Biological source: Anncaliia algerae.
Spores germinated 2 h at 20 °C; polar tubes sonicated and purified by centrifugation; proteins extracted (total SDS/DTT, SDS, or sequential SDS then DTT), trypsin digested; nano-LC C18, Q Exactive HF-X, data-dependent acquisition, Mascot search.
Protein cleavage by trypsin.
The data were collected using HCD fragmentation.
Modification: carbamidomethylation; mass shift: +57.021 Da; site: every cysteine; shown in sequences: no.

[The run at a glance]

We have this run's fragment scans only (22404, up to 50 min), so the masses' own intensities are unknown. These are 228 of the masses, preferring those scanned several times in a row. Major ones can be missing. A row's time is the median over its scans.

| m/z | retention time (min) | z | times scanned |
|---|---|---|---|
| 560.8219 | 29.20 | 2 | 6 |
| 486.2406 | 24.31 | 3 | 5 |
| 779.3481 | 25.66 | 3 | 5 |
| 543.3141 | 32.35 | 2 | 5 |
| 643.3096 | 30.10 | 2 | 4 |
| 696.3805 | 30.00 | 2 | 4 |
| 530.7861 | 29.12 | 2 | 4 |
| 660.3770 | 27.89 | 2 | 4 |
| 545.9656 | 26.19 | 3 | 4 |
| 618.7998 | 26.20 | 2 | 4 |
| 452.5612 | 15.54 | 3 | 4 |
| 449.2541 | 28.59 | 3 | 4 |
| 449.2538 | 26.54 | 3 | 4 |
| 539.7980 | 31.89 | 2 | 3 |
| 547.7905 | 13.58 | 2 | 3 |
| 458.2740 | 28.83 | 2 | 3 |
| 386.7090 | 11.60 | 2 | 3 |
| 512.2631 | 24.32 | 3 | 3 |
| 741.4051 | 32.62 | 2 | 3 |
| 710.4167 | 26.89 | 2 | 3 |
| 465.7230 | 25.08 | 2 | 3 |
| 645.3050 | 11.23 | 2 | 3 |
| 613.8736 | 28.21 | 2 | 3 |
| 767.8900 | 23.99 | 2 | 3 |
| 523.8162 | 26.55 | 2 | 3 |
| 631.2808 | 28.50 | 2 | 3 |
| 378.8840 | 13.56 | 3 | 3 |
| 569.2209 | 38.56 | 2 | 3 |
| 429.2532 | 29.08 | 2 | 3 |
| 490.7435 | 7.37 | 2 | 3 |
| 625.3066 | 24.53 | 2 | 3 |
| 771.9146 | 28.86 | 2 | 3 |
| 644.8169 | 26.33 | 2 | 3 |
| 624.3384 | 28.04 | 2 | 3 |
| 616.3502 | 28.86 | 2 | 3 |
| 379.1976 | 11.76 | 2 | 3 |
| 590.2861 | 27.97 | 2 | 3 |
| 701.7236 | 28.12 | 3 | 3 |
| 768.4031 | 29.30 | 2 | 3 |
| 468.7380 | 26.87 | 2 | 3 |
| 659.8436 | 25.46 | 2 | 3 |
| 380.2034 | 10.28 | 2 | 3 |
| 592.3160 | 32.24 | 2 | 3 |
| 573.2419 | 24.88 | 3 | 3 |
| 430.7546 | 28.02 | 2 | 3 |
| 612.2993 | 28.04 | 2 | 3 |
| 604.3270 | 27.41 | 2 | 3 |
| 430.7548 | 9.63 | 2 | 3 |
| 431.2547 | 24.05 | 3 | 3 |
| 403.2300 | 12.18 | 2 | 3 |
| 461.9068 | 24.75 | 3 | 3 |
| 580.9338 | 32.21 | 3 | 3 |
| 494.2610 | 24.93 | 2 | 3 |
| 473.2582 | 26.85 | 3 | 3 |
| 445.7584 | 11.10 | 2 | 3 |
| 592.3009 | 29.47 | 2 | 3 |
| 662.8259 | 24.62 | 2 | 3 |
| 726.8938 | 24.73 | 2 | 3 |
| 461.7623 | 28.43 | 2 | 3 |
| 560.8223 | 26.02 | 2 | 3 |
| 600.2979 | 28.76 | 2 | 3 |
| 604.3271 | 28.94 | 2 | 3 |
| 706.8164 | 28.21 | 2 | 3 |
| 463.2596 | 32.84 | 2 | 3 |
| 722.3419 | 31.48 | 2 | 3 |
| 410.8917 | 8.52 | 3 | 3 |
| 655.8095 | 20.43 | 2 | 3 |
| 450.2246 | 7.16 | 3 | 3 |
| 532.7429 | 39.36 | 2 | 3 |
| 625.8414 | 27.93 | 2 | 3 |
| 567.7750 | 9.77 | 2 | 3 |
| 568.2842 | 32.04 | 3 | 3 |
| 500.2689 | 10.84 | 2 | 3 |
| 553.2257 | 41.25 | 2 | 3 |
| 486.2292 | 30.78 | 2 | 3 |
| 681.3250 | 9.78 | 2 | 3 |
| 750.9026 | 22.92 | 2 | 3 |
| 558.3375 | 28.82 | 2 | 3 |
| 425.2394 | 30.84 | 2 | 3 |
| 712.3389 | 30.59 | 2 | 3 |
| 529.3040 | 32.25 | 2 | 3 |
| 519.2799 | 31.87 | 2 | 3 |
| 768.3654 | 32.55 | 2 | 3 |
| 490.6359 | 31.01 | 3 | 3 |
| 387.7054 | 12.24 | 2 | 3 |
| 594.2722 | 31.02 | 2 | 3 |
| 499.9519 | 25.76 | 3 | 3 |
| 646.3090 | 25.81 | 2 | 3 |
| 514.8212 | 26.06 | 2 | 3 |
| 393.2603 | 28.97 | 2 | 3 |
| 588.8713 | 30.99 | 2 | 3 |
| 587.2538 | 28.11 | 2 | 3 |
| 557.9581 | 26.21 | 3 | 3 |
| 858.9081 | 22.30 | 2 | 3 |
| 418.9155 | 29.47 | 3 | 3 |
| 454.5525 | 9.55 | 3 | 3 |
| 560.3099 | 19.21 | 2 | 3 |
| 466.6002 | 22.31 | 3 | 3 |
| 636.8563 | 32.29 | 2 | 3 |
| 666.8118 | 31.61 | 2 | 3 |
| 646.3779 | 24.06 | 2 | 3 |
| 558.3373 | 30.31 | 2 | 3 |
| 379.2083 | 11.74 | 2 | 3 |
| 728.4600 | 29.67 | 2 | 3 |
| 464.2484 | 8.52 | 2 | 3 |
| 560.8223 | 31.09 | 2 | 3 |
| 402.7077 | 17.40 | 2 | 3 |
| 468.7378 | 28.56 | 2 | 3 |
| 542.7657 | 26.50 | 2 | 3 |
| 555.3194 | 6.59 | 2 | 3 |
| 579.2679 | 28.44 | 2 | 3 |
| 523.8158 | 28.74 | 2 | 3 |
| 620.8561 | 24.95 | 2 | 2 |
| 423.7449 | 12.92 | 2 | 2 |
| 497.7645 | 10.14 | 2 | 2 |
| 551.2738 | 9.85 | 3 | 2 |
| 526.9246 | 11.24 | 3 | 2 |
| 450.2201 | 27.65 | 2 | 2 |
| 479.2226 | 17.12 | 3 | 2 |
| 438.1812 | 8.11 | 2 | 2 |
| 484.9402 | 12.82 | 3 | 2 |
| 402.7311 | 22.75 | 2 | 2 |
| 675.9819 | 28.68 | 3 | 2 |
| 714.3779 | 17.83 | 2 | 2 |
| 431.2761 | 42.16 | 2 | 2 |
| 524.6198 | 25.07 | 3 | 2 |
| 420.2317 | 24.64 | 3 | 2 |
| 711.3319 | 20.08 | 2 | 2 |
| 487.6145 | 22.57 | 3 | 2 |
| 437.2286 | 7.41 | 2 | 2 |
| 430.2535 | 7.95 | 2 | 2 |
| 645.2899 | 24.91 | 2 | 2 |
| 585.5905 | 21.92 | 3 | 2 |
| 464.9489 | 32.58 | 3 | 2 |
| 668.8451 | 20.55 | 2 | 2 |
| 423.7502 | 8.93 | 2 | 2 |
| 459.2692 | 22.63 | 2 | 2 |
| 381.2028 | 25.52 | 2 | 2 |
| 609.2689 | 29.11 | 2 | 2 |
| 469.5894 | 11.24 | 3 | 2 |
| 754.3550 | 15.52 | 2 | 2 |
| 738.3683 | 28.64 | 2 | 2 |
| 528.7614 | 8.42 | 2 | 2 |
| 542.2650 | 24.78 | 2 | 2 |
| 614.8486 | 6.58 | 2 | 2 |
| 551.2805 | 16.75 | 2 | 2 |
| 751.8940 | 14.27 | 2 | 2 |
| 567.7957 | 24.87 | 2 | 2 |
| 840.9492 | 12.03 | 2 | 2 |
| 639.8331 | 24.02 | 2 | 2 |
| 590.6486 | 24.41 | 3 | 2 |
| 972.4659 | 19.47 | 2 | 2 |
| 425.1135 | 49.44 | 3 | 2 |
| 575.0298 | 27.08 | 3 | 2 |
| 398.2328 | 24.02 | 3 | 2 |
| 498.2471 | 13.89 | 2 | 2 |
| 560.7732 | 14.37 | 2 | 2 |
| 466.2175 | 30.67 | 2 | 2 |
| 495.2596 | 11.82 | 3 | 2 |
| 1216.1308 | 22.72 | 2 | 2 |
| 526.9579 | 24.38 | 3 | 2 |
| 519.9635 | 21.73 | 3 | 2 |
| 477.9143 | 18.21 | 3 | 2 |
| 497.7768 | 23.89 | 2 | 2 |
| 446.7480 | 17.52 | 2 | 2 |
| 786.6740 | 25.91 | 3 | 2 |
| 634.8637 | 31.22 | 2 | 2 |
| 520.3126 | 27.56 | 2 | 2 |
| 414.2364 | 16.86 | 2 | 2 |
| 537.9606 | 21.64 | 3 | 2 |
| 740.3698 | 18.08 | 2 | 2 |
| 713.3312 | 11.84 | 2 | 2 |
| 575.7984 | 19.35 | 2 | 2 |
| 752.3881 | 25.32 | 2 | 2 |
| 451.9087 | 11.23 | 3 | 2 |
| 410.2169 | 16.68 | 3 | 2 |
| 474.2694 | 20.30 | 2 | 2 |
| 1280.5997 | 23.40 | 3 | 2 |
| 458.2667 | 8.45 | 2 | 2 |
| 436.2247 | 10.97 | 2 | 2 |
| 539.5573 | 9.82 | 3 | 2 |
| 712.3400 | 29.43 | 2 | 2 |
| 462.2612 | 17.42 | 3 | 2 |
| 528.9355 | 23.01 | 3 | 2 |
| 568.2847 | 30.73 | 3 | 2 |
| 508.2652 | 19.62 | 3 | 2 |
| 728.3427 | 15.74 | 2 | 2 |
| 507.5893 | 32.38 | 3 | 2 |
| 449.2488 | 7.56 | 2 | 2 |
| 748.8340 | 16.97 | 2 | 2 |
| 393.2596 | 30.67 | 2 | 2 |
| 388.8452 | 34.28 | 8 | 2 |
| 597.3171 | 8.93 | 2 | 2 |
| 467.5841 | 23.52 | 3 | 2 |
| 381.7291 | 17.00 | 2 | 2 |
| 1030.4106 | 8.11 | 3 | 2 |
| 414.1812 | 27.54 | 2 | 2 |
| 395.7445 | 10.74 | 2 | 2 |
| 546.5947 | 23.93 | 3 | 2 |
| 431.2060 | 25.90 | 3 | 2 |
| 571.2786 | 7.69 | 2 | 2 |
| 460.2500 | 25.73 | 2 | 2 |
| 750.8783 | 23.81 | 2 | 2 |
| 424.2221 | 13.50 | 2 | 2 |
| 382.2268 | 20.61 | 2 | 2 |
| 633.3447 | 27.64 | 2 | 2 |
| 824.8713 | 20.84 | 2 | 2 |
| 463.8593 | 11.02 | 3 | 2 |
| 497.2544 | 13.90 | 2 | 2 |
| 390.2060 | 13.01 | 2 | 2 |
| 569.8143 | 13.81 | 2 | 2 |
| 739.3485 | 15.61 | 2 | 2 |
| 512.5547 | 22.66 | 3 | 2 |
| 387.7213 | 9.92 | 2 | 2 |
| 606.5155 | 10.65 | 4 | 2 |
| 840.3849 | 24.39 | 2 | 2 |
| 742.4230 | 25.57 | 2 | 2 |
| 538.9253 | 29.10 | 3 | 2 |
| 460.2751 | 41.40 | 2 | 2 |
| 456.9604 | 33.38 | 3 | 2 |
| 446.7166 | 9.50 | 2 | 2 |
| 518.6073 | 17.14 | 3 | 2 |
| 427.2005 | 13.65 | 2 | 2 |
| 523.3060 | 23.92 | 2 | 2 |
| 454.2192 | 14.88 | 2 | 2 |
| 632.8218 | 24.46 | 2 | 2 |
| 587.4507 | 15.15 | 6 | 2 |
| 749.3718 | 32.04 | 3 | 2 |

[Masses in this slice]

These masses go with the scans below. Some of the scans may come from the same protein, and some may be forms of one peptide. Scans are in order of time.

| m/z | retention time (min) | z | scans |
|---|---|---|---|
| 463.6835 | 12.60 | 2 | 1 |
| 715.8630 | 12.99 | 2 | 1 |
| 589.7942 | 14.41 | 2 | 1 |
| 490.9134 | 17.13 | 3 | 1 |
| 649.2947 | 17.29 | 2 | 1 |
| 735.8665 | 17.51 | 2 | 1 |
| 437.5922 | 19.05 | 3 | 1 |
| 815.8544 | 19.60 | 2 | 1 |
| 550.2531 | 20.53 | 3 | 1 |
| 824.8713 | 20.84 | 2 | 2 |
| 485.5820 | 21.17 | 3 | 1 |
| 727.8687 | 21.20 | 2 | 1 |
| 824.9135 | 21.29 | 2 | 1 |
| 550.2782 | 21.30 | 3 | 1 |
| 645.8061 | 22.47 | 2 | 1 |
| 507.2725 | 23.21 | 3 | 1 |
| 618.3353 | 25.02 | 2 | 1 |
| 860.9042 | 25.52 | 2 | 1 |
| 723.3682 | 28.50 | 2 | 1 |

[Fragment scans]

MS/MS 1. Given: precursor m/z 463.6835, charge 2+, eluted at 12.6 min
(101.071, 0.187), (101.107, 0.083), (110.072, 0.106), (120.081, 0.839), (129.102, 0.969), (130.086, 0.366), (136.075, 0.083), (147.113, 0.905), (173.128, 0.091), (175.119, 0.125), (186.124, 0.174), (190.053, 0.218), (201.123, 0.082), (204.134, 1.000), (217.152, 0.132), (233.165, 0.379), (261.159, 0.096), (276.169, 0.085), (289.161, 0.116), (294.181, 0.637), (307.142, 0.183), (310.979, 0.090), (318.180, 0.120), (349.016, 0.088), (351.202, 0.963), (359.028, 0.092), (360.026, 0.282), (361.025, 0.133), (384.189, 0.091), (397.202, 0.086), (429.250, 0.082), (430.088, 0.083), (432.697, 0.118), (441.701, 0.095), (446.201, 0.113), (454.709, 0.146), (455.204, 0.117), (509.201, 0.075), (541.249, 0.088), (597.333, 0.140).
Fragment annotation:
147.11: y1
307.14: y2
509.20: y4
190.05: b1
129.10: y1-H2O
130.09: y1-NH3
101.11: immonium K
Suggested sequence: [Acetyl]-M[Oxidation]DISDCK
Confidence in the match: high
Also possible: none close
From: phosphopyruvate hydratase (H312_01500, A0A059F2B4)

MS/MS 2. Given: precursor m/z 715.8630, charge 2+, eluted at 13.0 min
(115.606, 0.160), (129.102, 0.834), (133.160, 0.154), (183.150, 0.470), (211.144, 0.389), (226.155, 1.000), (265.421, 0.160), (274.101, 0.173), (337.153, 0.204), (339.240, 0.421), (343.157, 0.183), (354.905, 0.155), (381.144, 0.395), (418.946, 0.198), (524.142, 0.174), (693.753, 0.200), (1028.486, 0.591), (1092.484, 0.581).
Fragment annotation:
1092.48: y9
211.14: b2
339.24: b3
129.10: y1-H2O
1028.49: y9-CH4SO
183.15: a2
Suggested sequence: LPKPITEDM[Oxidation]NEK
Confidence in the match: low
Also possible: none close
From: 60S ribosomal protein L27 (H312_03251, A0A059EWR5), if the peptide is right

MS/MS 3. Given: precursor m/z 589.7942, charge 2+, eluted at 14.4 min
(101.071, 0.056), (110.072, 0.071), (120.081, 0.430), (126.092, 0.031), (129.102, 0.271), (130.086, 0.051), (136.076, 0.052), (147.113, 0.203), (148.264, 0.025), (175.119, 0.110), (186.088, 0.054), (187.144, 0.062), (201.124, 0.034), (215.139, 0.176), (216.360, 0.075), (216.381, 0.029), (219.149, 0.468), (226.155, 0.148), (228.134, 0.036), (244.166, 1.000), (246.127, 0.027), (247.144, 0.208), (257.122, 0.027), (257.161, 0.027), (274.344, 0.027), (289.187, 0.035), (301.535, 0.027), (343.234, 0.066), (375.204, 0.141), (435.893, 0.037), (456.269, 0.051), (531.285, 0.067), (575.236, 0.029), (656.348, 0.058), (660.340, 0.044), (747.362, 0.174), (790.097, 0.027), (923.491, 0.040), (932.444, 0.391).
Fragment annotation:
175.12: y1
531.29: y4
747.36: y6
932.44: y8
247.14: b2
219.15: a2
101.07: immonium Q
120.08: immonium F
Suggested sequence: FVGQSEENIR
Confidence in the match: high
Also possible: none close
From: Vesicular-fusion protein SEC18 (H312_01155, A0A059F2H8)

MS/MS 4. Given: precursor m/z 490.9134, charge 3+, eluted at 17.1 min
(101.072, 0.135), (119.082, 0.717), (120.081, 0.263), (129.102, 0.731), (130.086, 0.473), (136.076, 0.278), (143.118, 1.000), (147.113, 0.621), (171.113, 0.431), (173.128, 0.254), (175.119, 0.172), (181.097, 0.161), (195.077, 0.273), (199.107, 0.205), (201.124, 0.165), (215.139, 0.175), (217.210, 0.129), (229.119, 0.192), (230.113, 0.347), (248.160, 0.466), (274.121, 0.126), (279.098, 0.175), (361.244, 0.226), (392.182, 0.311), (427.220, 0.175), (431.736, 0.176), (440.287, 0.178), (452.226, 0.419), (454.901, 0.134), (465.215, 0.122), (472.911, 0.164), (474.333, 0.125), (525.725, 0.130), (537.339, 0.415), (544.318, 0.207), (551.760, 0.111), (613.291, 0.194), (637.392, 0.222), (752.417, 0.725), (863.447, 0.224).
Fragment annotation:
147.11: y1
551.76: y9 2+
171.11: b2
129.10: y1-H2O
130.09: y1-NH3
143.12: a2
427.22: int(PTVE)
Suggested sequence: GIPTVEIEM[Oxidation]HSNK
Confidence in the match: fairly high
Also possible: none close
From: phosphopyruvate hydratase (H312_01500, A0A059F2B4)

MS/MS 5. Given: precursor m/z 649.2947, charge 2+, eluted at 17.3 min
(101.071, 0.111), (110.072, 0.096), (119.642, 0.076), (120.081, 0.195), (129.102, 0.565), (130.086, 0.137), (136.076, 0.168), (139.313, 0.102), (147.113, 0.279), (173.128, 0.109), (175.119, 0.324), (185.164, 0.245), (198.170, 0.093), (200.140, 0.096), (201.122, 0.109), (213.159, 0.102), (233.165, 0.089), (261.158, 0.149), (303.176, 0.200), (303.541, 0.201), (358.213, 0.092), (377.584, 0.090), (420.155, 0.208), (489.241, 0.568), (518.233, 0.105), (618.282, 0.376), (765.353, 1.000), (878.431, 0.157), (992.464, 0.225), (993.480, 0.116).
Fragment annotation:
175.12: y1
303.18: y2
489.24: y4
618.28: y5
765.35: y6
878.43: y7
992.46: y8
420.16: b4
233.17: int(LF-CO)
261.16: int(LF)
101.07: immonium Q
120.08: immonium F
Suggested sequence: ASM[Oxidation]NLFEGEQR
Confidence in the match: high
Also possible: none close
From: Uncharacterized protein (H312_01707, A0A059F1J7)

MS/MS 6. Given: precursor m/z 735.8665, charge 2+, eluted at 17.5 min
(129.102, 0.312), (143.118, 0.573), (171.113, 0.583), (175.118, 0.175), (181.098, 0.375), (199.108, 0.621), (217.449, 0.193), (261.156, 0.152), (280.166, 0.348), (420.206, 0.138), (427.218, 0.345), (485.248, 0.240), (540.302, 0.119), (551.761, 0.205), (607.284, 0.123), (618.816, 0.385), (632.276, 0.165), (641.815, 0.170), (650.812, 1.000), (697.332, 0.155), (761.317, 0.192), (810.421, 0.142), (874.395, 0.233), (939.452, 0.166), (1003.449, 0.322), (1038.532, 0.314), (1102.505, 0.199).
Fragment annotation:
261.16: y2
485.25: y4
632.28: y5
761.32: y6
874.40: y7
1003.45: y8
1102.51: y9
551.76: y9 2+
650.81: y11 2+
171.11: b2
129.10: y1-H2O
939.45: y8-CH4SO
618.82: y11-CH4SO 2+
641.82: y11-H2O 2+
143.12: a2
181.10: int(PT-H2O)
199.11: int(PT)
427.22: int(PTVE)
540.30: int(PTVEI)
Suggested sequence: GIPTVEIEM[Oxidation]HSNK
Confidence in the match: high
Also possible: none close
From: phosphopyruvate hydratase (H312_01500, A0A059F2B4)

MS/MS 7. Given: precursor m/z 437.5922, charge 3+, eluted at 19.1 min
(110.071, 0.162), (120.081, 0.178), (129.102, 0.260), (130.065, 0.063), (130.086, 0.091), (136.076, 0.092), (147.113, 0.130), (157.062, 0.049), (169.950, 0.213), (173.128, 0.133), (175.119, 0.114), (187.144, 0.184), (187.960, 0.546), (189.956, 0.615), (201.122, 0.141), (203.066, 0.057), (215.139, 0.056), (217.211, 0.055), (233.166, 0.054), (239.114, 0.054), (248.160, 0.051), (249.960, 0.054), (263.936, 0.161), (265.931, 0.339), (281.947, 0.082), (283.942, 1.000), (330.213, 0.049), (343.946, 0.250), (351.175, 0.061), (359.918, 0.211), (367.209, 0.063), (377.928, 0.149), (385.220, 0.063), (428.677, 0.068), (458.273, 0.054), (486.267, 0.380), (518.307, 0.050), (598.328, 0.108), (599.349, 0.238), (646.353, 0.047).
Fragment annotation:
147.11: y1
248.16: y2
385.22: y3
598.33: y5
486.27: b4
599.35: b5
129.10: y1-H2O
130.09: y1-NH3
367.21: y3-H2O
458.27: a4
110.07: immonium H
Suggested sequence: SRLEILNVHTK with an M+1 precursor
Confidence in the match: high
Also possible: none close
From: Vesicular-fusion protein SEC18 (H312_01155, A0A059F2H8)

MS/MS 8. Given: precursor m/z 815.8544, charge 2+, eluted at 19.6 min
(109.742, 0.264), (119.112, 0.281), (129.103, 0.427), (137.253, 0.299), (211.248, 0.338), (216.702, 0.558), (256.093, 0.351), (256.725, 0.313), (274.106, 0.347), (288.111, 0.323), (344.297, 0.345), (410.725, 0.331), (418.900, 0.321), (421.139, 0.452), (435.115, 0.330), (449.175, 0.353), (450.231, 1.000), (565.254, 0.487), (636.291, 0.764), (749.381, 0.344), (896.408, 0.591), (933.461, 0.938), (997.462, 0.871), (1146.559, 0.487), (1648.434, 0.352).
Fragment annotation:
450.23: y4
565.25: y5
636.29: y6
749.38: y7
896.41: y8
997.46: y9
274.11: b3
421.14: b4
933.46: y9-CH4SO
256.09: b3-H2O
Suggested sequence: DTGM[Oxidation]NVTM[Oxidation]LADSTSR
Confidence in the match: high
Also possible: none close
From: V-type proton ATPase catalytic subunit A (H312_03283, A0A059EWM7)

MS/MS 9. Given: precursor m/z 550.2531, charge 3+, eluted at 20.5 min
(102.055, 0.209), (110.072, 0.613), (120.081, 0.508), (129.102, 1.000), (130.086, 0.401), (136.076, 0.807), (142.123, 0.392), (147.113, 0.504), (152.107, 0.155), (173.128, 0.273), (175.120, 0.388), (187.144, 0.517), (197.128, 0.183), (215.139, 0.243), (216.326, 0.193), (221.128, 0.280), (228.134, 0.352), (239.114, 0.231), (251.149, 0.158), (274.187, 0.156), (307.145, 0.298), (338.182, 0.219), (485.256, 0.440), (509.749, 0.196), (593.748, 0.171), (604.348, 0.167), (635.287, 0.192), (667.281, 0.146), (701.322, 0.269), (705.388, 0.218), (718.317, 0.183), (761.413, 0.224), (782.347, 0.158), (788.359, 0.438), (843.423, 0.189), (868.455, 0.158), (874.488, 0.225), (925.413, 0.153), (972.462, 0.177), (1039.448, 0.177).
Fragment annotation:
175.12: y1
338.18: y2
485.26: y3
701.32: y5
788.36: y6
925.41: y7
1039.45: y8
593.75: y9 2+
667.28: y10 2+
215.14: b2
635.29: y10-CH4SO 2+
197.13: b2-H2O
187.14: a2
110.07: immonium H
120.08: immonium F
136.08: immonium Y
Suggested sequence: LTTFM[Oxidation]NHSTDFYR
Confidence in the match: high
Also possible: none close
From: Uncharacterized protein (H312_00664, A0A059F3X3)

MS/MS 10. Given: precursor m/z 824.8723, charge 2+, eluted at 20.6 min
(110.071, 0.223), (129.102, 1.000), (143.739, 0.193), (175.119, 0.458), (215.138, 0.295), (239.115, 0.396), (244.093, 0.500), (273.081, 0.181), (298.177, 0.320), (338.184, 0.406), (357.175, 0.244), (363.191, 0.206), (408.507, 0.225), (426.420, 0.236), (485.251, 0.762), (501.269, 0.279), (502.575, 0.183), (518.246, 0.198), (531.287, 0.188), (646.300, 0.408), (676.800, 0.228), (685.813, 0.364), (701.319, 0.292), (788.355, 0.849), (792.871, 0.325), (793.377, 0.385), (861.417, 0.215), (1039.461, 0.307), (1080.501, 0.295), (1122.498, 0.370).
The same neutral mass as scan 9, in a different charge state and at about the same time. The peaks in common include scan 9's b2, y1, y2, y3, y5, y6 and y8.
Fragment annotation:
175.12: y1
338.18: y2
485.25: y3
701.32: y5
788.36: y6
1039.46: y8
215.14: b2
1122.50: y9-CH4SO
298.18: b3-H2O
792.87: prec-CH4SO 2+
110.07: immonium H
793.38: prec-CH4SO 2+ iso1
Suggested sequence: LTTFM[Oxidation]NHSTDFYR
Confidence in the match: high
Also possible: none close
From: Uncharacterized protein (H312_00664, A0A059F3X3)

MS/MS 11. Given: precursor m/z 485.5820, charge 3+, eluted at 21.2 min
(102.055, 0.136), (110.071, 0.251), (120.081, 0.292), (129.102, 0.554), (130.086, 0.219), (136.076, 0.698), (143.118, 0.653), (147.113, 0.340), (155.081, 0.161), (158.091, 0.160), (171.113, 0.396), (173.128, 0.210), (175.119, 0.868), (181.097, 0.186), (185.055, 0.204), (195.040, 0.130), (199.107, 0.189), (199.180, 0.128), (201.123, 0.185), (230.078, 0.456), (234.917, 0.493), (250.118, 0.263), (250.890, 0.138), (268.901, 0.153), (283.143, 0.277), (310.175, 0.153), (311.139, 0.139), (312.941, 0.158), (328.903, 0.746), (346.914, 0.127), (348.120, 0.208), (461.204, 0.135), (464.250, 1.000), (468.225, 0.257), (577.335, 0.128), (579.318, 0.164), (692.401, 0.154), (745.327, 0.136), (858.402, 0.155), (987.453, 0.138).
Compared with scan 6, this peptide measures about 15.99 Da lighter. Recurring here: that scan's b2. Moved by the same mass: scan 6's y6 to 745.33, y7 to 858.40, y8 to 987.45.
Fragment annotation:
147.11: y1
745.33: y6
858.40: y7
987.45: y8
171.11: b2
129.10: y1-H2O
130.09: y1-NH3
468.23: y4-NH3
579.32: b6-H2O
692.40: b7-H2O
143.12: a2
102.06: immonium E
110.07: immonium H
Suggested sequence: GIPTVEIEMHSNK
Confidence in the match: fairly high
Also possible: none close
From: phosphopyruvate hydratase (H312_01500, A0A059F2B4)

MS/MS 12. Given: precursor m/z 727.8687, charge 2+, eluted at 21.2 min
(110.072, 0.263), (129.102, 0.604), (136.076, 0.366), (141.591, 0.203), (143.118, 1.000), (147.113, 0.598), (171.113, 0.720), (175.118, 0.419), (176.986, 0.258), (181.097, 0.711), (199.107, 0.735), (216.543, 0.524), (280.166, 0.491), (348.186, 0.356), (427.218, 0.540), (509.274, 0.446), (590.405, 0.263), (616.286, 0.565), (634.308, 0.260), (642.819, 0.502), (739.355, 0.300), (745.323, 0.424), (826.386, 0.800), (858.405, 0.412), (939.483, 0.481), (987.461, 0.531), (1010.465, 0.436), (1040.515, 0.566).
The same neutral mass as scan 11, in a different charge state and at about the same time. Recurring here: scan 11's b2, y1, y6, y7 and y8.
Fragment annotation:
147.11: y1
348.19: y3
616.29: y5
745.32: y6
858.41: y7
987.46: y8
642.82: y11 2+
171.11: b2
129.10: y1-H2O
634.31: y11-NH3 2+
143.12: a2
181.10: int(PT-H2O)
199.11: int(PT)
427.22: int(PTVE)
110.07: immonium H
Suggested sequence: GIPTVEIEMHSNK
Confidence in the match: high
Also possible: none close
From: phosphopyruvate hydratase (H312_01500, A0A059F2B4)

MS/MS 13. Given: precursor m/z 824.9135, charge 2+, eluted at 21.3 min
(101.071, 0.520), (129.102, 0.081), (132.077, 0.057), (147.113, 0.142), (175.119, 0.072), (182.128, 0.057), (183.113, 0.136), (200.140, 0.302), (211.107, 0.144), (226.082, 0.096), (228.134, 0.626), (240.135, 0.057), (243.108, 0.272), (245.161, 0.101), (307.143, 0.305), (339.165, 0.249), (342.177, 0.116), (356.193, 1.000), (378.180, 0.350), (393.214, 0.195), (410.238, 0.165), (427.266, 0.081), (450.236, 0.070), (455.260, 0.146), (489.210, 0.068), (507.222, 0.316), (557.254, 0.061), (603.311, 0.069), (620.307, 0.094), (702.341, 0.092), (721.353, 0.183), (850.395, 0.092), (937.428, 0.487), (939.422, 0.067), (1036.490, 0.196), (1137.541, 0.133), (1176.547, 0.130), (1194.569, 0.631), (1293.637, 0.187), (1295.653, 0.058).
Fragment annotation:
147.11: y1
307.14: y2
378.18: y3
507.22: y4
620.31: y5
721.35: y6
850.40: y7
937.43: y8
1036.49: y9
1137.54: y10
1194.57: y11
1293.64: y12
228.13: b2
356.19: b3
455.26: b4
129.10: y1-H2O
489.21: y4-H2O
1176.55: y11-H2O
702.34: y13-H2O 2+
211.11: b2-NH3
339.17: b3-NH3
200.14: a2
427.27: a4
243.11: int(NQ)
342.18: int(NQV)
101.07: immonium Q
Suggested sequence: LNQVGTVSETIEACK
Confidence in the match: high
Also possible: none close
From: phosphopyruvate hydratase (H312_01500, A0A059F2B4)

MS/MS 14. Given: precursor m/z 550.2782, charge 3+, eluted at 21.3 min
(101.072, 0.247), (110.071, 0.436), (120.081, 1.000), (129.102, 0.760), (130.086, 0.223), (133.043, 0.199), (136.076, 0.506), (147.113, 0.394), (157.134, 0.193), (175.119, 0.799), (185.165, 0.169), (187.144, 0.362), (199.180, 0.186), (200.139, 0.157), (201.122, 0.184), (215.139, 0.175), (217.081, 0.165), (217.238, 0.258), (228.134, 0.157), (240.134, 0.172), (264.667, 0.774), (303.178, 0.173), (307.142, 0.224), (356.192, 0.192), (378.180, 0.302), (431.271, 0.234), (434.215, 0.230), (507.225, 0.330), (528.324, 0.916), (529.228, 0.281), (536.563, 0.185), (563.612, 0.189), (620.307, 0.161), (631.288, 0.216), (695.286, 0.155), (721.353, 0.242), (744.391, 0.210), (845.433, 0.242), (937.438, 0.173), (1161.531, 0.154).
Same neutral mass as scan 13, at another charge and at about the same time. Shared peaks include scan 13's b2, b3, y1, y2, y3, y4, y5 and y6.
Fragment annotation:
147.11: y1
307.14: y2
378.18: y3
507.23: y4
620.31: y5
721.35: y6
228.13: b2
356.19: b3
129.10: y1-H2O
130.09: y1-NH3
200.14: a2
101.07: immonium Q
133.04: immonium C(cam)
Suggested sequence: LNQVGTVSETIEACK
Confidence in the match: high
Also possible: none close
From: phosphopyruvate hydratase (H312_01500, A0A059F2B4)

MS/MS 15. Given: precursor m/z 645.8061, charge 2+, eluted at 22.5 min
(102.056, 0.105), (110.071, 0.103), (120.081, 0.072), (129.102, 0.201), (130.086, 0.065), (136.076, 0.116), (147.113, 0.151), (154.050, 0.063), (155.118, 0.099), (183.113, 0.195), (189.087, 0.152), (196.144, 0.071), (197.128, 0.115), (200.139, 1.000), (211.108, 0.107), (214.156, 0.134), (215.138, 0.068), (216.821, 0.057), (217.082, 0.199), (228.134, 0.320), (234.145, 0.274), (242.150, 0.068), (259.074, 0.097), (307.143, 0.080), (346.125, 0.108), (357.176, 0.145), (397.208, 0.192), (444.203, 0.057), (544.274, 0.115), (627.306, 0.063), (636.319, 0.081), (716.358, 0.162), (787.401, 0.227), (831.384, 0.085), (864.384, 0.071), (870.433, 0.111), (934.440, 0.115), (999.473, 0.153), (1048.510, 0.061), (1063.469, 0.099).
Fragment annotation:
147.11: y1
234.15: y2
397.21: y3
544.27: y4
716.36: y6
787.40: y7
934.44: y8
1063.47: y9
228.13: b2
357.18: b3
129.10: y1-H2O
130.09: y1-NH3
627.31: y5-H2O
870.43: y8-CH4SO
999.47: y9-CH4SO
211.11: b2-NH3
200.14: a2
102.06: immonium E
120.08: immonium F
136.08: immonium Y
Suggested sequence: NLEM[Oxidation]AATFYSK
Confidence in the match: high
Also possible: none close
From: phosphopyruvate hydratase (H312_01500, A0A059F2B4)

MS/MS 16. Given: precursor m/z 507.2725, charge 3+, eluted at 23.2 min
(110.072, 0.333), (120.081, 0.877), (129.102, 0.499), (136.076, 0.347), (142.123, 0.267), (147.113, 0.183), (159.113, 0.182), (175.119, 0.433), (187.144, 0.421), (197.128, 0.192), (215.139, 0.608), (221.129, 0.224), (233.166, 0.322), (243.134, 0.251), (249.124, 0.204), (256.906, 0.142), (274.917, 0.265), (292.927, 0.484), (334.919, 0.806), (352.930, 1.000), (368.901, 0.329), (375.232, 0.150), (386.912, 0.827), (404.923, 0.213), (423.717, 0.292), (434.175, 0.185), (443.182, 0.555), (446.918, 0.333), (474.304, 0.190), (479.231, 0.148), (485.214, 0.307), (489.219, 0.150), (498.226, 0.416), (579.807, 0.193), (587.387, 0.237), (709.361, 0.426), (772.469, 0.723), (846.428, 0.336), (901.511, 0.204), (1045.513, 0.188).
Fragment annotation:
175.12: y1
375.23: y3
709.36: y6
846.43: y7
423.72: y7 2+
1045.51: y9
579.81: y10 2+
215.14: b2
479.23: y8-NH3 2+
197.13: b2-H2O
187.14: a2
110.07: immonium H
120.08: immonium F
136.08: immonium Y
Suggested sequence: ITFIAQHGNYSLR
Confidence in the match: high
Also possible: none close
From: V-type proton ATPase catalytic subunit A (H312_03283, A0A059EWM7)

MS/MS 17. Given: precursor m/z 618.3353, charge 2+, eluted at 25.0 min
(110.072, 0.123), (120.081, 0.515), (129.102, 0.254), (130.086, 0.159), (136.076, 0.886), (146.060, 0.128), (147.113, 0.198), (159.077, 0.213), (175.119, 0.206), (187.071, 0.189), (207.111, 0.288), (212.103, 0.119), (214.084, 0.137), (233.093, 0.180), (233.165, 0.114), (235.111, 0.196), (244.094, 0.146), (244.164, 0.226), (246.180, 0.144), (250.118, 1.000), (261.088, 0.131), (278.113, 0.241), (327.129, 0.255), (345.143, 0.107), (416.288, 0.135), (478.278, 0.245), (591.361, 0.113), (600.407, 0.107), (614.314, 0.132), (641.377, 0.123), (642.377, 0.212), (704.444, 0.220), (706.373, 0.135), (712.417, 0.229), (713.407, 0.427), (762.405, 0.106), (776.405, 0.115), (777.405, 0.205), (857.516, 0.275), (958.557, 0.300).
Fragment annotation:
147.11: y1
246.18: y2
416.29: y4
600.41: y6
857.52: y9
958.56: y10
278.11: b2
129.10: y1-H2O
130.09: y1-NH3
712.42: y7-NH3
261.09: b2-NH3
250.12: a2
159.08: int(TG)
136.08: immonium Y
Suggested sequence: NYTGAELAAVVK
Confidence in the match: high
Also possible: none close
From: Vesicular-fusion protein SEC18 (H312_01155, A0A059F2H8)

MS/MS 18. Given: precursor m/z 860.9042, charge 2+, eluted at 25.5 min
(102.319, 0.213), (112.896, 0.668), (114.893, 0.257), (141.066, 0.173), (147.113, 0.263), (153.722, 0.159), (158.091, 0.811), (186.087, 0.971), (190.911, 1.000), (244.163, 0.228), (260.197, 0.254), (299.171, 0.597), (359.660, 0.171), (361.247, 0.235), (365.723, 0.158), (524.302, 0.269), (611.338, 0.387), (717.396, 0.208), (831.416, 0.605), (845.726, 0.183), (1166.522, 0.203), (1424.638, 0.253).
Fragment annotation:
147.11: y1
260.20: y2
361.25: y3
524.30: y4
611.34: y5
831.42: y7
186.09: b2
299.17: b3
158.09: a2
Suggested sequence: NAINGCM[Oxidation]IGYSYTLK
Confidence in the match: high
Also possible: none close
From: Uncharacterized protein (H312_01666, A0A059F0Q9)

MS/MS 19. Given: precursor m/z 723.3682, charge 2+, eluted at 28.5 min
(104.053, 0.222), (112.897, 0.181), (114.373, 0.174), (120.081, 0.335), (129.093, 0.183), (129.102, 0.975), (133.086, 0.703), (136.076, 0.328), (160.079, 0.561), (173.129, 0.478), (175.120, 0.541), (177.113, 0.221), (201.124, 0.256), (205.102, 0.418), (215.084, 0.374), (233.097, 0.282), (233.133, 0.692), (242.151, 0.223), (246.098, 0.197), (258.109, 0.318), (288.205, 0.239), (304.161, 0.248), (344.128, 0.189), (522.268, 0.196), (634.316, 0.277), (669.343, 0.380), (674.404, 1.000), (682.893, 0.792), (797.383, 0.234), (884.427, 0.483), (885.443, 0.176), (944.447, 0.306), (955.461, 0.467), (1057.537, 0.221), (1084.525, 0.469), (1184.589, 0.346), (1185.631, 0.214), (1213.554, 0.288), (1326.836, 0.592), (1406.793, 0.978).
Fragment annotation:
634.32: y7
797.38: y8
944.45: y9
1057.54: y10
1084.53: b10
129.10: y1-H2O
258.11: b3-H2O
120.08: immonium F
136.08: immonium Y
Suggested sequence: TSSLLFYGSQGTGK
Confidence in the match: fairly high
Also possible: none close
From: Vesicular-fusion protein SEC18 (H312_01155, A0A059F2H8)

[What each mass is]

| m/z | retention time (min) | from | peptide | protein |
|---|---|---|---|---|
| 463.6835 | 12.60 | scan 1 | [Acetyl]-M[Oxidation]DISDCK | phosphopyruvate hydratase (A0A059F2B4) |
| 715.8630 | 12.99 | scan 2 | LPKPITEDM[Oxidation]NEK (uncertain) | 60S ribosomal protein L27 (A0A059EWR5), if the peptide is right |
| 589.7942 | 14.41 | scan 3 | FVGQSEENIR | Vesicular-fusion protein SEC18 (A0A059F2H8) |
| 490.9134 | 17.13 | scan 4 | GIPTVEIEM[Oxidation]HSNK | phosphopyruvate hydratase (A0A059F2B4) |
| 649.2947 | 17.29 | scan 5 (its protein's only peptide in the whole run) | ASM[Oxidation]NLFEGEQR | Uncharacterized protein (A0A059F1J7) (rests on one peptide) |
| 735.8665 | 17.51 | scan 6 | GIPTVEIEM[Oxidation]HSNK | phosphopyruvate hydratase (A0A059F2B4) |
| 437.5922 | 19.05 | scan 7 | SRLEILNVHTK with an M+1 precursor | Vesicular-fusion protein SEC18 (A0A059F2H8) |
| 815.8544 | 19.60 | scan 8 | DTGM[Oxidation]NVTM[Oxidation]LADSTSR | V-type proton ATPase catalytic subunit A (A0A059EWM7) |
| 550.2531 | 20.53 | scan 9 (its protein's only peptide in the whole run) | LTTFM[Oxidation]NHSTDFYR | Uncharacterized protein (A0A059F3X3) (rests on one peptide) |
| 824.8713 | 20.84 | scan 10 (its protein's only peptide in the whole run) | LTTFM[Oxidation]NHSTDFYR | Uncharacterized protein (A0A059F3X3) (rests on one peptide) |
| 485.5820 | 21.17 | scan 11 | GIPTVEIEMHSNK | phosphopyruvate hydratase (A0A059F2B4) |
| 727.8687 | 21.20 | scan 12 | GIPTVEIEMHSNK | phosphopyruvate hydratase (A0A059F2B4) |
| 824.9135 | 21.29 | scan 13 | LNQVGTVSETIEACK | phosphopyruvate hydratase (A0A059F2B4) |
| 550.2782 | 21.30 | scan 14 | LNQVGTVSETIEACK | phosphopyruvate hydratase (A0A059F2B4) |
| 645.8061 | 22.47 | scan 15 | NLEM[Oxidation]AATFYSK | phosphopyruvate hydratase (A0A059F2B4) |
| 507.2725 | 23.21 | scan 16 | ITFIAQHGNYSLR | V-type proton ATPase catalytic subunit A (A0A059EWM7) |
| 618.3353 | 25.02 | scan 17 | NYTGAELAAVVK | Vesicular-fusion protein SEC18 (A0A059F2H8) |
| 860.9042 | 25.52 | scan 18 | NAINGCM[Oxidation]IGYSYTLK | Uncharacterized protein (A0A059F0Q9) |
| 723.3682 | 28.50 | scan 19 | TSSLLFYGSQGTGK | Vesicular-fusion protein SEC18 (A0A059F2H8) |

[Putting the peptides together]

- Scans 1, 4, 6, 11, 12, 13, 14 and 15: 4 peptides of phosphopyruvate hydratase (H312_01500, A0A059F2B4). These scans cover residues 1-7, 18-30, 177-187 and 335-349 of its 409 residues.
- Scans 3, 7, 17 and 19: 4 peptides of Vesicular-fusion protein SEC18 (H312_01155, A0A059F2H8). These scans cover residues 265-274, 372-382, 404-415 and 501-514 of its 674 residues.
- Scans 8 and 16: 2 peptides of V-type proton ATPase catalytic subunit A (H312_03283, A0A059EWM7). These scans cover residues 173-185 and 356-370 of its 622 residues.